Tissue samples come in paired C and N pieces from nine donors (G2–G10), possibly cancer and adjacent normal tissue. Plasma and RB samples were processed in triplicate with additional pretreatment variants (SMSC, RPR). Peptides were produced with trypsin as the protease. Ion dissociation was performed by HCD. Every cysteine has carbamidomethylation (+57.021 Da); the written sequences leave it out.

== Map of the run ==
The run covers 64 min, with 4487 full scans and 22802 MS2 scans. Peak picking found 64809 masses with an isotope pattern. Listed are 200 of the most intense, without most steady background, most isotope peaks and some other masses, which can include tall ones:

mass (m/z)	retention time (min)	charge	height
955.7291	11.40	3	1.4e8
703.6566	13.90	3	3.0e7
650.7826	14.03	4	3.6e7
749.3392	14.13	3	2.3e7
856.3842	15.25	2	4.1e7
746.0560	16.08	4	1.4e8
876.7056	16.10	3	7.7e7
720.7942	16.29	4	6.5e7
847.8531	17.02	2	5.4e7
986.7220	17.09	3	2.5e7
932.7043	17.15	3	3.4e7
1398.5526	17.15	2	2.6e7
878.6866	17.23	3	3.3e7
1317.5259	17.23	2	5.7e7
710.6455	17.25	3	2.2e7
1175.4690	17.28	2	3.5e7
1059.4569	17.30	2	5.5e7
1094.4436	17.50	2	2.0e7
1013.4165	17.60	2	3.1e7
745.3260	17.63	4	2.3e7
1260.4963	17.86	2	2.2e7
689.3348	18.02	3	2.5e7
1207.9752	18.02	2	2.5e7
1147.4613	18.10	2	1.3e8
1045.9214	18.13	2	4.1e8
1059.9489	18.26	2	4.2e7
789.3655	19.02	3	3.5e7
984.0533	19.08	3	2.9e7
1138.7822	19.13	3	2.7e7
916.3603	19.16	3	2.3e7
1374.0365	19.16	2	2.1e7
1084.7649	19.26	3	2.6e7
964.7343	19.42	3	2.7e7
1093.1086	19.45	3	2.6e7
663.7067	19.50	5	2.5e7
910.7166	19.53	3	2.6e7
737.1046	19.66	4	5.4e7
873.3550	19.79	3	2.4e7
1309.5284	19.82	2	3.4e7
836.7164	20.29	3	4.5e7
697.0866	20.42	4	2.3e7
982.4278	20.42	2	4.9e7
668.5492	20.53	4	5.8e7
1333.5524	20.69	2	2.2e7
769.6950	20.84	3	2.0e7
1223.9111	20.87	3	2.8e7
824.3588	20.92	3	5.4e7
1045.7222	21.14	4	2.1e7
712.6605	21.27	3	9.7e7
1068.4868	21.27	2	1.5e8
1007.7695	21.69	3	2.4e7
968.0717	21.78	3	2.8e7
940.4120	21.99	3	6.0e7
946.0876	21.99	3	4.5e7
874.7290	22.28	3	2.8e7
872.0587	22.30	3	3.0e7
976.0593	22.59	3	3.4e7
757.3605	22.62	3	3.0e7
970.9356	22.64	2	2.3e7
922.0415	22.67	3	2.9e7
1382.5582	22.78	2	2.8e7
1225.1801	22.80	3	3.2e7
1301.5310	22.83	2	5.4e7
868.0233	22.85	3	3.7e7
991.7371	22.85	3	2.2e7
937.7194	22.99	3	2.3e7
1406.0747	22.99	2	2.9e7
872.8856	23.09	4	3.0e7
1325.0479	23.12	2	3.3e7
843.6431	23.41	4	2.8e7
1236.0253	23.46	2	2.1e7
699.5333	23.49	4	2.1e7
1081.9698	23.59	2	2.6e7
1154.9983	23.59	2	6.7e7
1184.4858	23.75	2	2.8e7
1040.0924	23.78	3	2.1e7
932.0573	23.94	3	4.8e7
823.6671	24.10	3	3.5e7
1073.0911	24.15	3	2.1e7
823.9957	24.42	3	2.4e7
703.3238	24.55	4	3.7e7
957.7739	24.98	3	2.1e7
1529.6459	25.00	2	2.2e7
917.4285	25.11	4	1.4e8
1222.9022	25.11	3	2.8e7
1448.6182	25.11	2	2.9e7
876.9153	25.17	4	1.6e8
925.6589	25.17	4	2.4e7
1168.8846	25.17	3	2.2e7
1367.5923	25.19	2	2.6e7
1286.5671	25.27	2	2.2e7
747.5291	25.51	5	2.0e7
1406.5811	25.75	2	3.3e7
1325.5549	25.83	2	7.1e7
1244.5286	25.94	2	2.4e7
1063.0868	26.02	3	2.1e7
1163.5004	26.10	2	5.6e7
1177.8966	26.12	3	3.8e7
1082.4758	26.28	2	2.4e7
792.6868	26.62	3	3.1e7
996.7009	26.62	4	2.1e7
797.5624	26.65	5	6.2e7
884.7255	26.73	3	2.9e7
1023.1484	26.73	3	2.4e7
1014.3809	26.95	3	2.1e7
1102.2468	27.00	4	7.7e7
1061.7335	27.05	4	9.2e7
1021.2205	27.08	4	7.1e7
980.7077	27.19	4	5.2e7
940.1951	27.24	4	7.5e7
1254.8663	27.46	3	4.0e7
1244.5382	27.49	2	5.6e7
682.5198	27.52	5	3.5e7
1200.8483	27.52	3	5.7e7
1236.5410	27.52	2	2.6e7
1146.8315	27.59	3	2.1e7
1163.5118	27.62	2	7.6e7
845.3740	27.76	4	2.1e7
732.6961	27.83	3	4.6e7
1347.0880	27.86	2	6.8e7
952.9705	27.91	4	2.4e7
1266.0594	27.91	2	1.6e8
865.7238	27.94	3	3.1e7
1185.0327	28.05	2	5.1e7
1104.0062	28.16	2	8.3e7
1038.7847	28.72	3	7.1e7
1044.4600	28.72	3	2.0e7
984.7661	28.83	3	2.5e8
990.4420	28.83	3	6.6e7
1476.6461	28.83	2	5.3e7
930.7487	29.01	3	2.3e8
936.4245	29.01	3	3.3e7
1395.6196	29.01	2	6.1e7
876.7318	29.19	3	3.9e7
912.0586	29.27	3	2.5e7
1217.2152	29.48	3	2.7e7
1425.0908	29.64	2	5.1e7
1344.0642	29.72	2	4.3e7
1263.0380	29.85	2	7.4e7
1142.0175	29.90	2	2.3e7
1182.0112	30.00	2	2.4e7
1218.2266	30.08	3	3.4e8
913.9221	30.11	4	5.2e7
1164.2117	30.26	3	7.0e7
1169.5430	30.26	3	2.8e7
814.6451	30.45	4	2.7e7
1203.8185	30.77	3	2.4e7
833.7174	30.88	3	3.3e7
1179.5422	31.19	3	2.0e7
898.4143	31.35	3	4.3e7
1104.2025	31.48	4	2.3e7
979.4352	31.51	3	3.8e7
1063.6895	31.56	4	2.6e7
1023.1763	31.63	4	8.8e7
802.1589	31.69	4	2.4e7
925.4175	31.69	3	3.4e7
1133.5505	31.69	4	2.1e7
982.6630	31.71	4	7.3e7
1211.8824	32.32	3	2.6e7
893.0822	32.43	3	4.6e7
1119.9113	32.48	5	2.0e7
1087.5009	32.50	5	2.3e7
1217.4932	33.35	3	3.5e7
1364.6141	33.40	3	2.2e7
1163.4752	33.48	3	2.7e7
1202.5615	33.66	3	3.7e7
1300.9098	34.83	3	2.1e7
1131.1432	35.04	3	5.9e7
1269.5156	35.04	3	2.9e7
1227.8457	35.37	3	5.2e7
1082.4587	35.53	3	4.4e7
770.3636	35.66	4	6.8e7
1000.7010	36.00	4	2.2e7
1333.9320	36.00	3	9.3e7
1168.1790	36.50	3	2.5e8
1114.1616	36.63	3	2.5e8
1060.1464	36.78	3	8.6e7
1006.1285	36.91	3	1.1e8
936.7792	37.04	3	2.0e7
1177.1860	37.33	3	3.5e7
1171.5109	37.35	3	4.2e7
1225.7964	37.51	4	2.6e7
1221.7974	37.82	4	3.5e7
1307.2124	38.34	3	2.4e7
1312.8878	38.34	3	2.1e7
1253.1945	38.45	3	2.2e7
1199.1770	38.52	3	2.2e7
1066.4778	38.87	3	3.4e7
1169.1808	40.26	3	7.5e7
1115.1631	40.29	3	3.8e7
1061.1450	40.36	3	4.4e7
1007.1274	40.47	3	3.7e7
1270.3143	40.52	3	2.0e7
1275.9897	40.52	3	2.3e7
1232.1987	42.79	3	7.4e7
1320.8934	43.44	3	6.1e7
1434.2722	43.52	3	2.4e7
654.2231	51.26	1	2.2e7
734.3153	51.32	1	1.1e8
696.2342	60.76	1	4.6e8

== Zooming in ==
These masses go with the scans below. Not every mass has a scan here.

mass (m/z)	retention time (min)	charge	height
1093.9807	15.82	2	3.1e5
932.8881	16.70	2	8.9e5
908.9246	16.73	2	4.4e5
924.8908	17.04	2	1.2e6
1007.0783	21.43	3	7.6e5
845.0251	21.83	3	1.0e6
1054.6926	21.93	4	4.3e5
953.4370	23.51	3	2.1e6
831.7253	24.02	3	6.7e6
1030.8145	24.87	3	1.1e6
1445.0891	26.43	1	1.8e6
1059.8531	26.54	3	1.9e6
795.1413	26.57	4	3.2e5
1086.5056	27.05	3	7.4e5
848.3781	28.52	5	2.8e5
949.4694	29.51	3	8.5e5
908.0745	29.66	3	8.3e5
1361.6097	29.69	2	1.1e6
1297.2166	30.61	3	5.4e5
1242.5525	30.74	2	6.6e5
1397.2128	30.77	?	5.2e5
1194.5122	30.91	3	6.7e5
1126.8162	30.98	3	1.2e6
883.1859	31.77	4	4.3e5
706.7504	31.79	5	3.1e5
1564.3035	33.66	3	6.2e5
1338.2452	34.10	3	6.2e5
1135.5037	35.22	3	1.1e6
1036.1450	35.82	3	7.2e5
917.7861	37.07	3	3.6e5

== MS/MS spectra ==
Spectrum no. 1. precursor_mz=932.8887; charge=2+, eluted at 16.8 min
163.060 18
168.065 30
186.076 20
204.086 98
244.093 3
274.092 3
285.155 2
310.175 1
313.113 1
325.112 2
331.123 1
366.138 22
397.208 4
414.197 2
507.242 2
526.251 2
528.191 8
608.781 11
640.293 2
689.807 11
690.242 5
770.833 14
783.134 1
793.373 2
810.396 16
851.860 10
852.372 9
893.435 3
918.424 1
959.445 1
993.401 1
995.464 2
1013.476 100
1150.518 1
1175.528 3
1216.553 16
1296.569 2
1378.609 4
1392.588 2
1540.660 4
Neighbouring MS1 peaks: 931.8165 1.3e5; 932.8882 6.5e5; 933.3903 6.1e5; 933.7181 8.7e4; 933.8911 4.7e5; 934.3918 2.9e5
Ranking:
  GIN(HexNAc2Hex4)ESYK 90%
Annotation:
1013.48 Y1
204.09 ox HexNAc
168.07 ox HexNAc-2H2O
366.14 ox HexHexNAc
186.08 ox HexNAc-H2O
1216.55 Y2
810.40 Y0
770.83 Y4++
608.78 Y2++
689.81 Y3++
851.86 Y5++
528.19 ox Hex2HexNAc
1540.66 Y4
1378.61 Y3
397.21 y_3
244.09 NE internal
526.25 y_4
507.24 Y1++
640.29 y_5
285.16 b_3
414.20 b_4
313.11 NES-H2O internal
310.18 y_2
331.12 NES internal

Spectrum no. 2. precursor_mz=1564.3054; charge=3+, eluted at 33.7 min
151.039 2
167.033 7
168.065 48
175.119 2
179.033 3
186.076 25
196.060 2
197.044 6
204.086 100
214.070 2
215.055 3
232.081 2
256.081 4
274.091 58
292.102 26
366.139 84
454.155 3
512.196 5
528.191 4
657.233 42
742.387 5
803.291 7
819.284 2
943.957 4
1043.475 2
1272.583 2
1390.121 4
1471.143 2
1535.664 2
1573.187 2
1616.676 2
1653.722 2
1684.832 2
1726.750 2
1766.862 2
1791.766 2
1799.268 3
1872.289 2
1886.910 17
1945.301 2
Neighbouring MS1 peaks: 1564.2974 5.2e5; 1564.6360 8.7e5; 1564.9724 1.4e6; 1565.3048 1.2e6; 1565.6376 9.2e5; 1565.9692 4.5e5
Ranking: no reliable match

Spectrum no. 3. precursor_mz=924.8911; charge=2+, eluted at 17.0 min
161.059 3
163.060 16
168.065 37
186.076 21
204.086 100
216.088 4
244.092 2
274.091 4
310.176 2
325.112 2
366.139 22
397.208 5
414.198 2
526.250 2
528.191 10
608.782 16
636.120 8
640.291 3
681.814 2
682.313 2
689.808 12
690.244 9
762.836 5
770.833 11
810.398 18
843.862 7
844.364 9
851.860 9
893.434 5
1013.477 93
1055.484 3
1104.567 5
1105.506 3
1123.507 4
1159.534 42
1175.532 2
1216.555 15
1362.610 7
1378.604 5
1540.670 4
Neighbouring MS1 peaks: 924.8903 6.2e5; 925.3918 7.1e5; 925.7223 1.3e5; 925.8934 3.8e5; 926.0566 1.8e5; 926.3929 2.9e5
Ranking:
  GINESYK plus an N-glycan near 1038 Da; its composition is open 90%
Annotation:
204.09 ox HexNAc
1013.48 Y1
1159.53 Y1+Fuc
168.07 ox HexNAc-2H2O
366.14 ox HexHexNAc
186.08 ox HexNAc-H2O
810.40 Y0
608.78 Y2++
1216.56 Y2
689.81 Y3++
770.83 Y4++
528.19 ox Hex2HexNAc
851.86 Y5++
1362.61 Y2+Fuc
397.21 y_3
1378.60 Y3
1540.67 Y4
640.29 y_5
414.20 b_4
310.18 y_2
244.09 NE internal
526.25 y_4
682.31 Y2+Fuc++ M+1
681.81 Y2+Fuc++

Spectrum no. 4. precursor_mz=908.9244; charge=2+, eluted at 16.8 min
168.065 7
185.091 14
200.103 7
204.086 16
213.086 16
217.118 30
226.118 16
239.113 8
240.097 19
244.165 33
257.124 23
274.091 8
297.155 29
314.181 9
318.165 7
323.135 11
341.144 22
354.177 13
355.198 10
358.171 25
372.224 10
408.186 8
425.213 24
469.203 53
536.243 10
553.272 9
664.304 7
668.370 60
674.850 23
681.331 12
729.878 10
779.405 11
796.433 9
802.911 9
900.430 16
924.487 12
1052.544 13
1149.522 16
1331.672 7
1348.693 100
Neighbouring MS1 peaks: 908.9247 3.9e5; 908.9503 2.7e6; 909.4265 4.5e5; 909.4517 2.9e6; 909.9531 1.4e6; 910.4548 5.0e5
Ranking:
  AAQQAASSSGQGQQAQTPT 50%
Annotation:
217.12 y_2
318.17 y_3

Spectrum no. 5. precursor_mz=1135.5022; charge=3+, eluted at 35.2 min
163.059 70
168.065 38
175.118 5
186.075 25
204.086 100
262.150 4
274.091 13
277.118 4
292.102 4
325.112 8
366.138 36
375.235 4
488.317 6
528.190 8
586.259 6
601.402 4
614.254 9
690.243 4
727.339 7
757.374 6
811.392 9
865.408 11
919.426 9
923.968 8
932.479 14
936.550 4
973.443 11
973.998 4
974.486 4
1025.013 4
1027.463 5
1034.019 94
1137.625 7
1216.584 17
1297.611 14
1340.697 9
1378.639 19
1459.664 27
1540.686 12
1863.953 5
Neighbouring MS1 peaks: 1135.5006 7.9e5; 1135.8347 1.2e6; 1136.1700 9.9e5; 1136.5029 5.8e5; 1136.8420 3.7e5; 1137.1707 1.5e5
Ranking:
  FEAEHISNYTALLLSR plus an N-glycan near 1541 Da; its composition is open 90%
Annotation:
204.09 ox HexNAc
1034.02 Y1++
168.07 ox HexNAc-2H2O
366.14 ox HexHexNAc
186.08 ox HexNAc-H2O
1378.64 Y5++
1216.58 Y3++
1297.61 Y4++
932.48 Y0++
865.41 Y4+++
614.25 b_5
811.39 Y3+++
919.43 Y5+++
528.19 ox Hex2HexNAc
727.34 b_6
1137.63 y_10
586.26 a_5
488.32 y_4
757.37 Y2+++
1863.95 Y0
175.12 y_1
277.12 b_2
601.40 y_5
936.55 y_8
375.24 y_3
262.15 y_2

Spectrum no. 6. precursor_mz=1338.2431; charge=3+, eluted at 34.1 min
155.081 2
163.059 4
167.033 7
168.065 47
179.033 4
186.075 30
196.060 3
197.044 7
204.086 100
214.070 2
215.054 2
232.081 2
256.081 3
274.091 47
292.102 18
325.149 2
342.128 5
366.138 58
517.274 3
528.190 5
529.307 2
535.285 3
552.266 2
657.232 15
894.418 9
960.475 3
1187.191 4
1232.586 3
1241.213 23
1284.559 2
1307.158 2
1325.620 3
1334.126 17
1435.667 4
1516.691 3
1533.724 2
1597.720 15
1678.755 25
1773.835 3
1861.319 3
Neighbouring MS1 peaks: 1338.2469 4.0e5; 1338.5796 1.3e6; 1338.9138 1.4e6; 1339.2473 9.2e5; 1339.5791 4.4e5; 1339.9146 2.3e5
Ranking: unknown

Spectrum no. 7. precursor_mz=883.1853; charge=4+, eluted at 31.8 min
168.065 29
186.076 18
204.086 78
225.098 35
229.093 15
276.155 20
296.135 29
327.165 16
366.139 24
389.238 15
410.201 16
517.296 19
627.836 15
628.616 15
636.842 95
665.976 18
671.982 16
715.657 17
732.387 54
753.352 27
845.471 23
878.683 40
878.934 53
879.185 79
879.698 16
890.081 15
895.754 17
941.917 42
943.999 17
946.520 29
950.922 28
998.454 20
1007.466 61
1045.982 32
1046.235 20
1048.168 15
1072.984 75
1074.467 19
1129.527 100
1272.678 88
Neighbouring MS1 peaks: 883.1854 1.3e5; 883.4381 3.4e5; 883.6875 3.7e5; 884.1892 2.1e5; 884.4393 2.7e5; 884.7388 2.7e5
Ranking:
  SHAISEHVEDAGVHSGDATLMLPTQTISQGAIEK 90%
Annotation:
1129.53 b_22++
636.84 y_12++
1272.68 y_12
879.19 precursor-NH3++++ M+1
1072.98 b_21++
1007.47 b_20++
732.39 y_7
878.93 precursor-NH3++++
941.92 b_19-H2O++
878.68 precursor-H2O++++
225.10 b_2
946.52 y_9
296.14 b_3
950.92 b_19++
753.35 b_22+++
845.47 y_8
276.16 y_2
998.45 b_20-H2O++
517.30 y_5
895.75 b_26+++
715.66 b_21+++
327.17 PTQ internal
671.98 b_20+++
627.84 y_12-H2O++
389.24 y_3

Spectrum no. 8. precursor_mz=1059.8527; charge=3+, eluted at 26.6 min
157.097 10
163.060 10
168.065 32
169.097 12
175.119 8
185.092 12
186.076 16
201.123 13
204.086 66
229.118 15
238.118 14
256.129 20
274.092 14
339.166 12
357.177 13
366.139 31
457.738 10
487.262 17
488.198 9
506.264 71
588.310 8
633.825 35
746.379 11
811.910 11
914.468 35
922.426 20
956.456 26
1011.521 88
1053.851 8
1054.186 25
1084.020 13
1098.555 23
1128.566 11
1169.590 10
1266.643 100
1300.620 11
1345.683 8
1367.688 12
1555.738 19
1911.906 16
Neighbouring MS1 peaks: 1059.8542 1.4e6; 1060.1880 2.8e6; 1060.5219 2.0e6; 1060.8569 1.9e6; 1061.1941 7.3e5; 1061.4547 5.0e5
Ranking:
  VESGDPSLHPPPSPGTPSATPASPPASATPSQR 90%
Annotation:
1266.64 y_13
1011.52 y_10
506.26 y_10++
914.47 y_9
633.83 y_13++
956.46 b_20++
1054.19 precursor-NH3+++
1098.56 y_11
922.43 b_9
256.13 PGT internal
1555.74 b_16
487.26 y_4
1911.91 b_20
229.12 b_2
238.12 PGT-H2O internal
357.18 TPSA internal
201.12 a_2
1084.02 b_23++
169.10 PA internal
1367.69 y_14
185.09 PS internal
339.17 PSPG internal
811.91 y_17++
1128.57 y_24++
746.38 y_7
1300.62 b_13
457.74 y_9++
1169.59 y_12
157.10 PS-CO internal
488.20 b_5
1345.68 y_28++
1053.85 precursor-H2O+++
588.31 y_5
175.12 y_1

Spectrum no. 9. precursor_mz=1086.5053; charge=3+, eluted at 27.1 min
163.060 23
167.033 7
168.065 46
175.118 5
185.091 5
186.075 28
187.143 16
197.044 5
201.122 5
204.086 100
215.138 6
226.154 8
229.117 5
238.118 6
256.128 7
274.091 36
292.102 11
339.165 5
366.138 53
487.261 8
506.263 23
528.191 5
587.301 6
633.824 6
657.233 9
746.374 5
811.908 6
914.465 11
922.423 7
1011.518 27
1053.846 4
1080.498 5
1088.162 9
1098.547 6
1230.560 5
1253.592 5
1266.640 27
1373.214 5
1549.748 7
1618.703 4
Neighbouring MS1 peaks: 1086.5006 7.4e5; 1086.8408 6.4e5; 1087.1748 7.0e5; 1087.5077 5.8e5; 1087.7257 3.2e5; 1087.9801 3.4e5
Relative to scan 8, the neutral mass is about 79.96 Da heavier. Recurring here: that scan's y_7, y_9, y_10, y_10++, y_11, y_13, y_13++ and y_17++.
Ranking:
  VESGDPSLHPPPS(ph)PGTPSATPASPPASATPSQR 55%
  VESGDPSLHPPPSPGT(ph)PSATPASPPASATPSQR 15%
Too few site-determining ions to place the modification firmly.
Annotation for the leading candidate:
1011.52 y_10
1266.64 y_13
506.26 y_10++
914.47 y_9
487.26 y_4
922.42 b_9
256.13 PGT internal
811.91 y_17++
633.82 y_13++
1098.55 y_11
238.12 PGT-H2O internal
175.12 y_1
201.12 a_2
229.12 b_2
746.37 y_7
1053.85 precursor-H3PO4+++

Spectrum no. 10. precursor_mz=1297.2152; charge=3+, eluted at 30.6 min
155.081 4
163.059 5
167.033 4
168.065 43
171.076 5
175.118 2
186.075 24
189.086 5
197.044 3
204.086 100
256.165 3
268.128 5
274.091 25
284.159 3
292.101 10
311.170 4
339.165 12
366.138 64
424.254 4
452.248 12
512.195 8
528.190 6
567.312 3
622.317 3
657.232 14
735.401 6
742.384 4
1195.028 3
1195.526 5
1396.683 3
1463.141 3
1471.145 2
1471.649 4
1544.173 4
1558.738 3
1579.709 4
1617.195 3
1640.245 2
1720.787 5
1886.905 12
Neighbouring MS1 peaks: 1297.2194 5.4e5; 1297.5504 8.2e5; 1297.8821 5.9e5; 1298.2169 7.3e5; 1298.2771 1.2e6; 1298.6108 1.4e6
Ranking: no reliable match

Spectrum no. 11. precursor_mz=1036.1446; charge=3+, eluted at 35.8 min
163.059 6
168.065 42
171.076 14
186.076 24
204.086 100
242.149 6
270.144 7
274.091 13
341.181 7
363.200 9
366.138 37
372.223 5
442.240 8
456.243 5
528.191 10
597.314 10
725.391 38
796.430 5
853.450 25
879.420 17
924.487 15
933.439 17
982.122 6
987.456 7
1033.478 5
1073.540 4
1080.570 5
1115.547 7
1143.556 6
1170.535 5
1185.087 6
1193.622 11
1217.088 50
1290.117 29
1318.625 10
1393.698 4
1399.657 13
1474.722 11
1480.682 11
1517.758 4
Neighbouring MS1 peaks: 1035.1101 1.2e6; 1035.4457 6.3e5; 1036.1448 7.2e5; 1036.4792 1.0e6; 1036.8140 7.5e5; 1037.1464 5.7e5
Ranking: no reliable match

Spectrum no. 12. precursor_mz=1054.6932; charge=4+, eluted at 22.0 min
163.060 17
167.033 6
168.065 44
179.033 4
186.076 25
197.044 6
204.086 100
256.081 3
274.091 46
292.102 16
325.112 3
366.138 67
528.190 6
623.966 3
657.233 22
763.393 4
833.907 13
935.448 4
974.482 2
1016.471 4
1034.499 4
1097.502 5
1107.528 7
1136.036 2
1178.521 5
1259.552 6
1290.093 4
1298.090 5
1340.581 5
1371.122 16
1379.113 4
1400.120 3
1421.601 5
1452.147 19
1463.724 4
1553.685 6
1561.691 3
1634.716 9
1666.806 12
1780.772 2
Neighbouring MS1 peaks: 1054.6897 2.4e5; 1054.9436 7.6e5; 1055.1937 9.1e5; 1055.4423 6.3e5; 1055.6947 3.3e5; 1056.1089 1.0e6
Ranking: not identified

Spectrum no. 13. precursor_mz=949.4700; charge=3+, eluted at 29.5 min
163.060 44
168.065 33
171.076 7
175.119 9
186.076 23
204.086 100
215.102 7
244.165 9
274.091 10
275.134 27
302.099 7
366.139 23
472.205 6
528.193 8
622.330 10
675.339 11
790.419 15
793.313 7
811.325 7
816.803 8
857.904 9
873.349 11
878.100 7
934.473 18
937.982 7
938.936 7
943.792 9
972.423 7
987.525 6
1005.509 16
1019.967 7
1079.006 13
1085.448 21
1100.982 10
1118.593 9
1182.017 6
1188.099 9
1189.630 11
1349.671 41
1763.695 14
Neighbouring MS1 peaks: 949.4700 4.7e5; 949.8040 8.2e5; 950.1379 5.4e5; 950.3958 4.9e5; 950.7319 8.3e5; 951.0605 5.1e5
Ranking:
  VDEGAGDSAAVASGGAQTLALAGSPAPSGHPK 90%
Annotation:
934.47 y_10
1005.51 y_11
790.42 y_8
1189.63 y_13
873.35 b_10
622.33 y_6
1188.10 y_27++
244.17 y_2
1118.59 y_12
943.79 precursor-NH3+++
937.98 y_21++
972.42 b_11
215.10 b_2
878.10 y_30+++
302.10 DEG internal
987.53 y_22++
472.21 b_5

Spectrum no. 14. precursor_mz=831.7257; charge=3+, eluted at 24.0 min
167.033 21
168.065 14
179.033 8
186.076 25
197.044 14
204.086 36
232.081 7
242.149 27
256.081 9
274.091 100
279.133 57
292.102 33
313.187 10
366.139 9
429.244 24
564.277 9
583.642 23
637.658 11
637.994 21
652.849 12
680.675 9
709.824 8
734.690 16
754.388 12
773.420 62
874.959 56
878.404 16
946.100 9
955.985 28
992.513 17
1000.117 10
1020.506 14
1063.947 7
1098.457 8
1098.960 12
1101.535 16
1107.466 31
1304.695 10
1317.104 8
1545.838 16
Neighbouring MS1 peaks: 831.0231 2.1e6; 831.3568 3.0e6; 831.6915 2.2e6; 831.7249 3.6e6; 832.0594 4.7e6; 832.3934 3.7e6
Ranking: no peptide assigned

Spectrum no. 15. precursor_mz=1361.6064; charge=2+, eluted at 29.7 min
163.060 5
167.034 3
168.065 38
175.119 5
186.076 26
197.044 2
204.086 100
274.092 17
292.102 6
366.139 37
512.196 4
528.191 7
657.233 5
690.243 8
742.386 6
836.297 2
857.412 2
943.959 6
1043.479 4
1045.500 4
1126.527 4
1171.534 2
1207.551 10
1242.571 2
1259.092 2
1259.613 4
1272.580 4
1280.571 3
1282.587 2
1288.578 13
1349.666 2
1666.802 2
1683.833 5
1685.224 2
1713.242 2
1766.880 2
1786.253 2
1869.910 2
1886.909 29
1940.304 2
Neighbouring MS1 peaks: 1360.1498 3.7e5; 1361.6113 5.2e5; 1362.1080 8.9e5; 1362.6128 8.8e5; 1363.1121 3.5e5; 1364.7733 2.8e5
Ranking:
  LANLTQGEDQYYLR plus an N-glycan near 1038 Da; its composition is open 90%
Annotation:
204.09 ox HexNAc
168.07 ox HexNAc-2H2O
366.14 ox HexHexNAc
1886.91 Y1
186.08 ox HexNAc-H2O
1288.58 Y5++
1207.55 Y4++
528.19 ox Hex2HexNAc
943.96 Y1++
742.39 y_5
175.12 y_1
1683.83 Y0
1043.48 y_8
1272.58 y_10
1126.53 Y3++
512.20 ox HexHexNAcFuc
1045.50 Y2++
1171.53 y_9
857.41 y_6

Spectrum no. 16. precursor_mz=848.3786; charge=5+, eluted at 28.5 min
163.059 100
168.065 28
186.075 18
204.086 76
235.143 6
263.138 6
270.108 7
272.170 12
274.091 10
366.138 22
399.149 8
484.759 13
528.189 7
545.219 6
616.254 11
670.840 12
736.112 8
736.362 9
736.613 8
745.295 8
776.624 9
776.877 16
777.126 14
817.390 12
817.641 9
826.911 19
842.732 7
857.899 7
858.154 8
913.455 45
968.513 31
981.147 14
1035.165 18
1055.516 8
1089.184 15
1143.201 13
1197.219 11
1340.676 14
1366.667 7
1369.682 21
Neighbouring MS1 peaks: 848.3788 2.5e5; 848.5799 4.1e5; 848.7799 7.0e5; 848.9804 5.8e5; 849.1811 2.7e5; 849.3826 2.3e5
Ranking: unidentified

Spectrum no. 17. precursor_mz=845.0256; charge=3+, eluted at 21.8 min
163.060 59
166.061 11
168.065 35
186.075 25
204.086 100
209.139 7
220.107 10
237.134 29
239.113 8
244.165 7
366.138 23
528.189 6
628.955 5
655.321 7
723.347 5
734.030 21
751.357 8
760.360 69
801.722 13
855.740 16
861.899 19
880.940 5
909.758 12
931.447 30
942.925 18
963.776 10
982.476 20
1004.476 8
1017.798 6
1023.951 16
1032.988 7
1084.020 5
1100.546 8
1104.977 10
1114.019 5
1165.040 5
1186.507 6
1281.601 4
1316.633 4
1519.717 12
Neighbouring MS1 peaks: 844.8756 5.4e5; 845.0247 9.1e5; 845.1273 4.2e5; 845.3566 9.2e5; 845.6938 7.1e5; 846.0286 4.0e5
Ranking:
  HTVFWN(HexNAc2Hex5)SSNPK 90%
Annotation:
204.09 ox HexNAc
760.36 Y1++
168.07 ox HexNAc-2H2O
186.08 ox HexNAc-H2O
366.14 ox HexHexNAc
861.90 Y2++
942.93 Y3++
1023.95 Y4++
1519.72 Y1
1104.98 Y5++
239.11 b_2
244.17 y_2
528.19 ox Hex2HexNAc
628.96 Y3+++
1316.63 Y0

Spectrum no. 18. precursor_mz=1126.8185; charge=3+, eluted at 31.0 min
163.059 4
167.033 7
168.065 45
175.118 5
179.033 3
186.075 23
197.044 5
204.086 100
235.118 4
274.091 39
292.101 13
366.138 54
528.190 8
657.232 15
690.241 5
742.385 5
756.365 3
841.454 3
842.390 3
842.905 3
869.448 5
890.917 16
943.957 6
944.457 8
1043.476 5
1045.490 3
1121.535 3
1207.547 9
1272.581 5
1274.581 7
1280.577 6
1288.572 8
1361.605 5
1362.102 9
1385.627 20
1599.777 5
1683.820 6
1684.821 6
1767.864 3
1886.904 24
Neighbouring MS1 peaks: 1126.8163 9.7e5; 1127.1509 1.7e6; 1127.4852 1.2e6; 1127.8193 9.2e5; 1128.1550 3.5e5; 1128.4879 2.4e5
Ranking:
  LAN(HexNAc3Hex4Fuc1NeuAc1)LTQGEDQYYLR 90%
Annotation:
204.09 ox HexNAc
366.14 ox HexHexNAc
168.07 ox HexNAc-2H2O
274.09 ox NeuAc-H2O
1886.90 Y1
186.08 ox HexNAc-H2O
657.23 ox HexHexNAcNeuAc
292.10 ox NeuAc
1207.55 Y4++
528.19 ox Hex2HexNAc
1288.57 Y5++
944.46 Y1++ M+1
1684.82 Y0 M+1
943.96 Y1++
1683.82 Y0
742.39 y_5
1043.48 y_8
175.12 y_1
1272.58 y_10
1045.49 Y2++

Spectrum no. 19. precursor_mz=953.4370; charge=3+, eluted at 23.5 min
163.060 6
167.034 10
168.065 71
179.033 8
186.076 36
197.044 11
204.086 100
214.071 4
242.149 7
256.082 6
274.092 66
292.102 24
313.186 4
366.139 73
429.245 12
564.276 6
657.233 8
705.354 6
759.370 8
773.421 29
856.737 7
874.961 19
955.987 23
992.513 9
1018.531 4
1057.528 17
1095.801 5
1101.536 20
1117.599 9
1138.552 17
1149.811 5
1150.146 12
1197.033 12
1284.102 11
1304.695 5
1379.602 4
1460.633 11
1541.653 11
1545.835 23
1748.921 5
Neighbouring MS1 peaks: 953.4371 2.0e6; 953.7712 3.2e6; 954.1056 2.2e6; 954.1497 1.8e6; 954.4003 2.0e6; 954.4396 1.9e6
Ranking: no peptide assigned

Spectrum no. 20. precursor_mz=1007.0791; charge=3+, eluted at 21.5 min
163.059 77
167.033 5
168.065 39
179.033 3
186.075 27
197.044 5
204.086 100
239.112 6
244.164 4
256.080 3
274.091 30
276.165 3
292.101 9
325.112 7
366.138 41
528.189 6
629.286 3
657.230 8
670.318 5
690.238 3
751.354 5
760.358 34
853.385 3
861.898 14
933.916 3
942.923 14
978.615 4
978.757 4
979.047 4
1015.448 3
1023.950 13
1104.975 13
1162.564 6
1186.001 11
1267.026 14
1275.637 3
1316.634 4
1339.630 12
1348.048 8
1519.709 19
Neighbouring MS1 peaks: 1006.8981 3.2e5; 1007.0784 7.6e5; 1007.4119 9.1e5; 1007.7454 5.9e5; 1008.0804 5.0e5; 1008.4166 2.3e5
Ranking:
  HTVFWNSSNPK, glycosylated (about 1703 Da of glycan, composition uncertain) 90%
Annotation:
204.09 ox HexNAc
366.14 ox HexHexNAc
168.07 ox HexNAc-2H2O
760.36 Y1++
186.08 ox HexNAc-H2O
1519.71 Y1
942.92 Y3++
861.90 Y2++
1023.95 Y4++
1104.98 Y5++
1162.56 y_10-NH3
239.11 b_2
528.19 ox Hex2HexNAc
1316.63 Y0
244.16 y_2
629.29 y_6-NH3

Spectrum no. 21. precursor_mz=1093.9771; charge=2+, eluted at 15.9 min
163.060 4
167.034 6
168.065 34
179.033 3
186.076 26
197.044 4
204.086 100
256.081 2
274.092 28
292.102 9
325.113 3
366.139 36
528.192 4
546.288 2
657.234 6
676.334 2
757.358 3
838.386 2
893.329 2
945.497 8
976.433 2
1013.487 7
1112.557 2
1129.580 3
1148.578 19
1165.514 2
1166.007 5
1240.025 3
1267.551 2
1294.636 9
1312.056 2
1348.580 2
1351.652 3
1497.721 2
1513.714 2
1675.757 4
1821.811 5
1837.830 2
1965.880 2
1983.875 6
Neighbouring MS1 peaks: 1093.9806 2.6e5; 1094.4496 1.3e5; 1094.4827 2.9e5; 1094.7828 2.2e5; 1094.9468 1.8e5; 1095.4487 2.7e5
Ranking: unknown

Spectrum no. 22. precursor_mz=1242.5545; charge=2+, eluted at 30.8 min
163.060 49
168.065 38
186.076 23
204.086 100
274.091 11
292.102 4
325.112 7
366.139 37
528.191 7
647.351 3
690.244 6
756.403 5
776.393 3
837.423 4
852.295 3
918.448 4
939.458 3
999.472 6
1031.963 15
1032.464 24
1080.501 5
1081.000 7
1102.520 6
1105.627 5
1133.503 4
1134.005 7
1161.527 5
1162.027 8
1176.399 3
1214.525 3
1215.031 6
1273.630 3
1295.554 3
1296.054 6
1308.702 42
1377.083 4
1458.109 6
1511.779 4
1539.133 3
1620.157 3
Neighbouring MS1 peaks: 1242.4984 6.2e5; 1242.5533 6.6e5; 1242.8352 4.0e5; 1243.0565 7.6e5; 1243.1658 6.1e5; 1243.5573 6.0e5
Ranking: unknown

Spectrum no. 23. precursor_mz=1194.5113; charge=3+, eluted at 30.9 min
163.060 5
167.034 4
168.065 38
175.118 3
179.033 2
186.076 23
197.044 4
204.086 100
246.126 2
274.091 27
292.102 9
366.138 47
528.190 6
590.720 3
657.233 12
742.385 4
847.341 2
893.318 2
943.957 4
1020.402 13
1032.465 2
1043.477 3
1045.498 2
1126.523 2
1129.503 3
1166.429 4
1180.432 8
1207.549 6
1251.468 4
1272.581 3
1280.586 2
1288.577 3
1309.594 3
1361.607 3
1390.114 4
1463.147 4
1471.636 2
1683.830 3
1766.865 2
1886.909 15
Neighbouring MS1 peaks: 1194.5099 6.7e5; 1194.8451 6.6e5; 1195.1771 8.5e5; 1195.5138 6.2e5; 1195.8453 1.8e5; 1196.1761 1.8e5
Ranking:
  LAN(HexNAc4Hex4Fuc1NeuAc1)LTQGEDQYYLR 90%
Annotation:
204.09 ox HexNAc
366.14 ox HexHexNAc
168.07 ox HexNAc-2H2O
274.09 ox NeuAc-H2O
186.08 ox HexNAc-H2O
1886.91 Y1
657.23 ox HexHexNAcNeuAc
292.10 ox NeuAc
528.19 ox Hex2HexNAc
1207.55 Y4++
943.96 Y1++
742.39 y_5
175.12 y_1
1288.58 Y5++
1043.48 y_8
1272.58 y_10
1683.83 Y0
1126.52 Y3++
1045.50 Y2++

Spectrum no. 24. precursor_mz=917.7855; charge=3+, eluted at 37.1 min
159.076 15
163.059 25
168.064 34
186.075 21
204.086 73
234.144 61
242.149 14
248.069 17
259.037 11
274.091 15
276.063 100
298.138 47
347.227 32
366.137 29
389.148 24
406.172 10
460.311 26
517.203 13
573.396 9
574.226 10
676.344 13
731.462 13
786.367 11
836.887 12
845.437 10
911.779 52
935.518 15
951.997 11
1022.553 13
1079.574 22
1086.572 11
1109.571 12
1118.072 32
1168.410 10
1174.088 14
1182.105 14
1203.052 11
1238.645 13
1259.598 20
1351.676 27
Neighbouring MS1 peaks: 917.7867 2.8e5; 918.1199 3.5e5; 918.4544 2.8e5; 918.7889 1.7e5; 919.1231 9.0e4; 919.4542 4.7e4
Ranking:
  DCLQGFQLTHSLGGGTGSGM(ox)GTLLISK 85%
  DCLQGFQLTHSLGGGTGSGM(ox)GTLLLSK 15%
Mass alone cannot separate the I and L versions.
Annotation for the leading candidate:
276.06 b_2
234.14 y_2
911.78 precursor-H2O+++
347.23 y_3
1118.07 y_23++
1351.68 y_15
460.31 y_4
389.15 b_3
1079.57 y_11
1259.60 b_25++
248.07 a_2
159.08 GT internal
935.52 y_9
242.15 LQ internal
1182.11 y_24++
1022.55 y_10
517.20 b_4
731.46 y_7
676.34 y_15++
1238.65 y_25++
836.89 b_16++
1109.57 y_23-NH3++
786.37 b_15++
952.00 y_20++
1203.05 b_24++
574.23 b_5
573.40 y_5

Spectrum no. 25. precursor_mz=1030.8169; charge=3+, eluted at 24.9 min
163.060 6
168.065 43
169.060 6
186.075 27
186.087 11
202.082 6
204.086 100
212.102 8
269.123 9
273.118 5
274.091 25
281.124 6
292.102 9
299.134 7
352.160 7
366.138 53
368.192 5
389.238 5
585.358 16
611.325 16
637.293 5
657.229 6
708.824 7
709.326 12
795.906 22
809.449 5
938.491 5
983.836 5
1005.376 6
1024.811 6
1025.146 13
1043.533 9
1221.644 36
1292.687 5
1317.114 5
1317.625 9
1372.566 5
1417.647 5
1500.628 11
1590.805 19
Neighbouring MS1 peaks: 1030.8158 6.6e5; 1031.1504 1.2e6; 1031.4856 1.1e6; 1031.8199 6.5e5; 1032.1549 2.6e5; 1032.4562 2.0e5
Ranking:
  GQSGGAGSDSNSPGNVQPNSAPSVESHPVLEK 90%
Annotation:
1221.64 y_11
795.91 y_15++
1590.81 y_15
585.36 y_5
611.33 y_11++
1025.15 precursor-NH3+++
1500.63 b_17
186.09 b_2
1317.63 y_26++ M+1
1043.53 y_20++
269.12 PGN internal
299.13 NSP internal
169.06 b_2-NH3
1005.38 b_12
1024.81 precursor-H2O+++
202.08 SGG internal
281.12 NSP-H2O internal
637.29 PSVESH internal
368.19 PGNV internal
809.45 y_7
1317.11 y_26++
1372.57 b_16
938.49 y_8
389.24 y_3
1292.69 y_12
273.12 b_3

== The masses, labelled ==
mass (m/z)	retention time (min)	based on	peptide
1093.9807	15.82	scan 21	unknown
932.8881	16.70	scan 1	GIN(HexNAc2Hex4)ESYK
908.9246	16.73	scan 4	AAQQAASSSGQGQQAQTPT (uncertain)
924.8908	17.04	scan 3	GINESYK carrying about 1038 Da of N-glycan of unsettled composition
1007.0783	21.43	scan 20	HTVFWNSSNPK, glycosylated (about 1703 Da of glycan, composition uncertain)
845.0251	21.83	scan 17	HTVFWN(HexNAc2Hex5)SSNPK
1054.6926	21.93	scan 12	unknown
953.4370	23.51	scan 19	unknown
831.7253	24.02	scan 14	unknown
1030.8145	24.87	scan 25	GQSGGAGSDSNSPGNVQPNSAPSVESHPVLEK
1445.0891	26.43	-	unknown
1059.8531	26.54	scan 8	VESGDPSLHPPPSPGTPSATPASPPASATPSQR
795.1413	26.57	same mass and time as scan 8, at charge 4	VESGDPSLHPPPSPGTPSATPASPPASATPSQR
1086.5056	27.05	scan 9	VESGDPSLHPPPS(ph)PGTPSATPASPPASATPSQR (uncertain)
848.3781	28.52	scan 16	unknown
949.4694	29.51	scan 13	VDEGAGDSAAVASGGAQTLALAGSPAPSGHPK
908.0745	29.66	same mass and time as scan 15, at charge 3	LANLTQGEDQYYLR, glycosylated (about 1038 Da of glycan, composition uncertain)
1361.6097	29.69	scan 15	LANLTQGEDQYYLR carrying about 1038 Da of N-glycan of unsettled composition
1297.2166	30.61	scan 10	unknown
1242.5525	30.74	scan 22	unknown
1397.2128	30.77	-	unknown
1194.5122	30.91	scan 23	LAN(HexNAc4Hex4Fuc1NeuAc1)LTQGEDQYYLR
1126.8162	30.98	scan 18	LAN(HexNAc3Hex4Fuc1NeuAc1)LTQGEDQYYLR
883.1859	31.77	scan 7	SHAISEHVEDAGVHSGDATLMLPTQTISQGAIEK
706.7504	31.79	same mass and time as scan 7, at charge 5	SHAISEHVEDAGVHSGDATLMLPTQTISQGAIEK
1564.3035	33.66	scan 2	unknown
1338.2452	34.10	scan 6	unknown
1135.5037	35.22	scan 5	FEAEHISNYTALLLSR carrying about 1541 Da of N-glycan of unsettled composition
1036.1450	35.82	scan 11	unknown
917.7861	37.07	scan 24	DCLQGFQLTHSLGGGTGSGM(ox)GTLLISK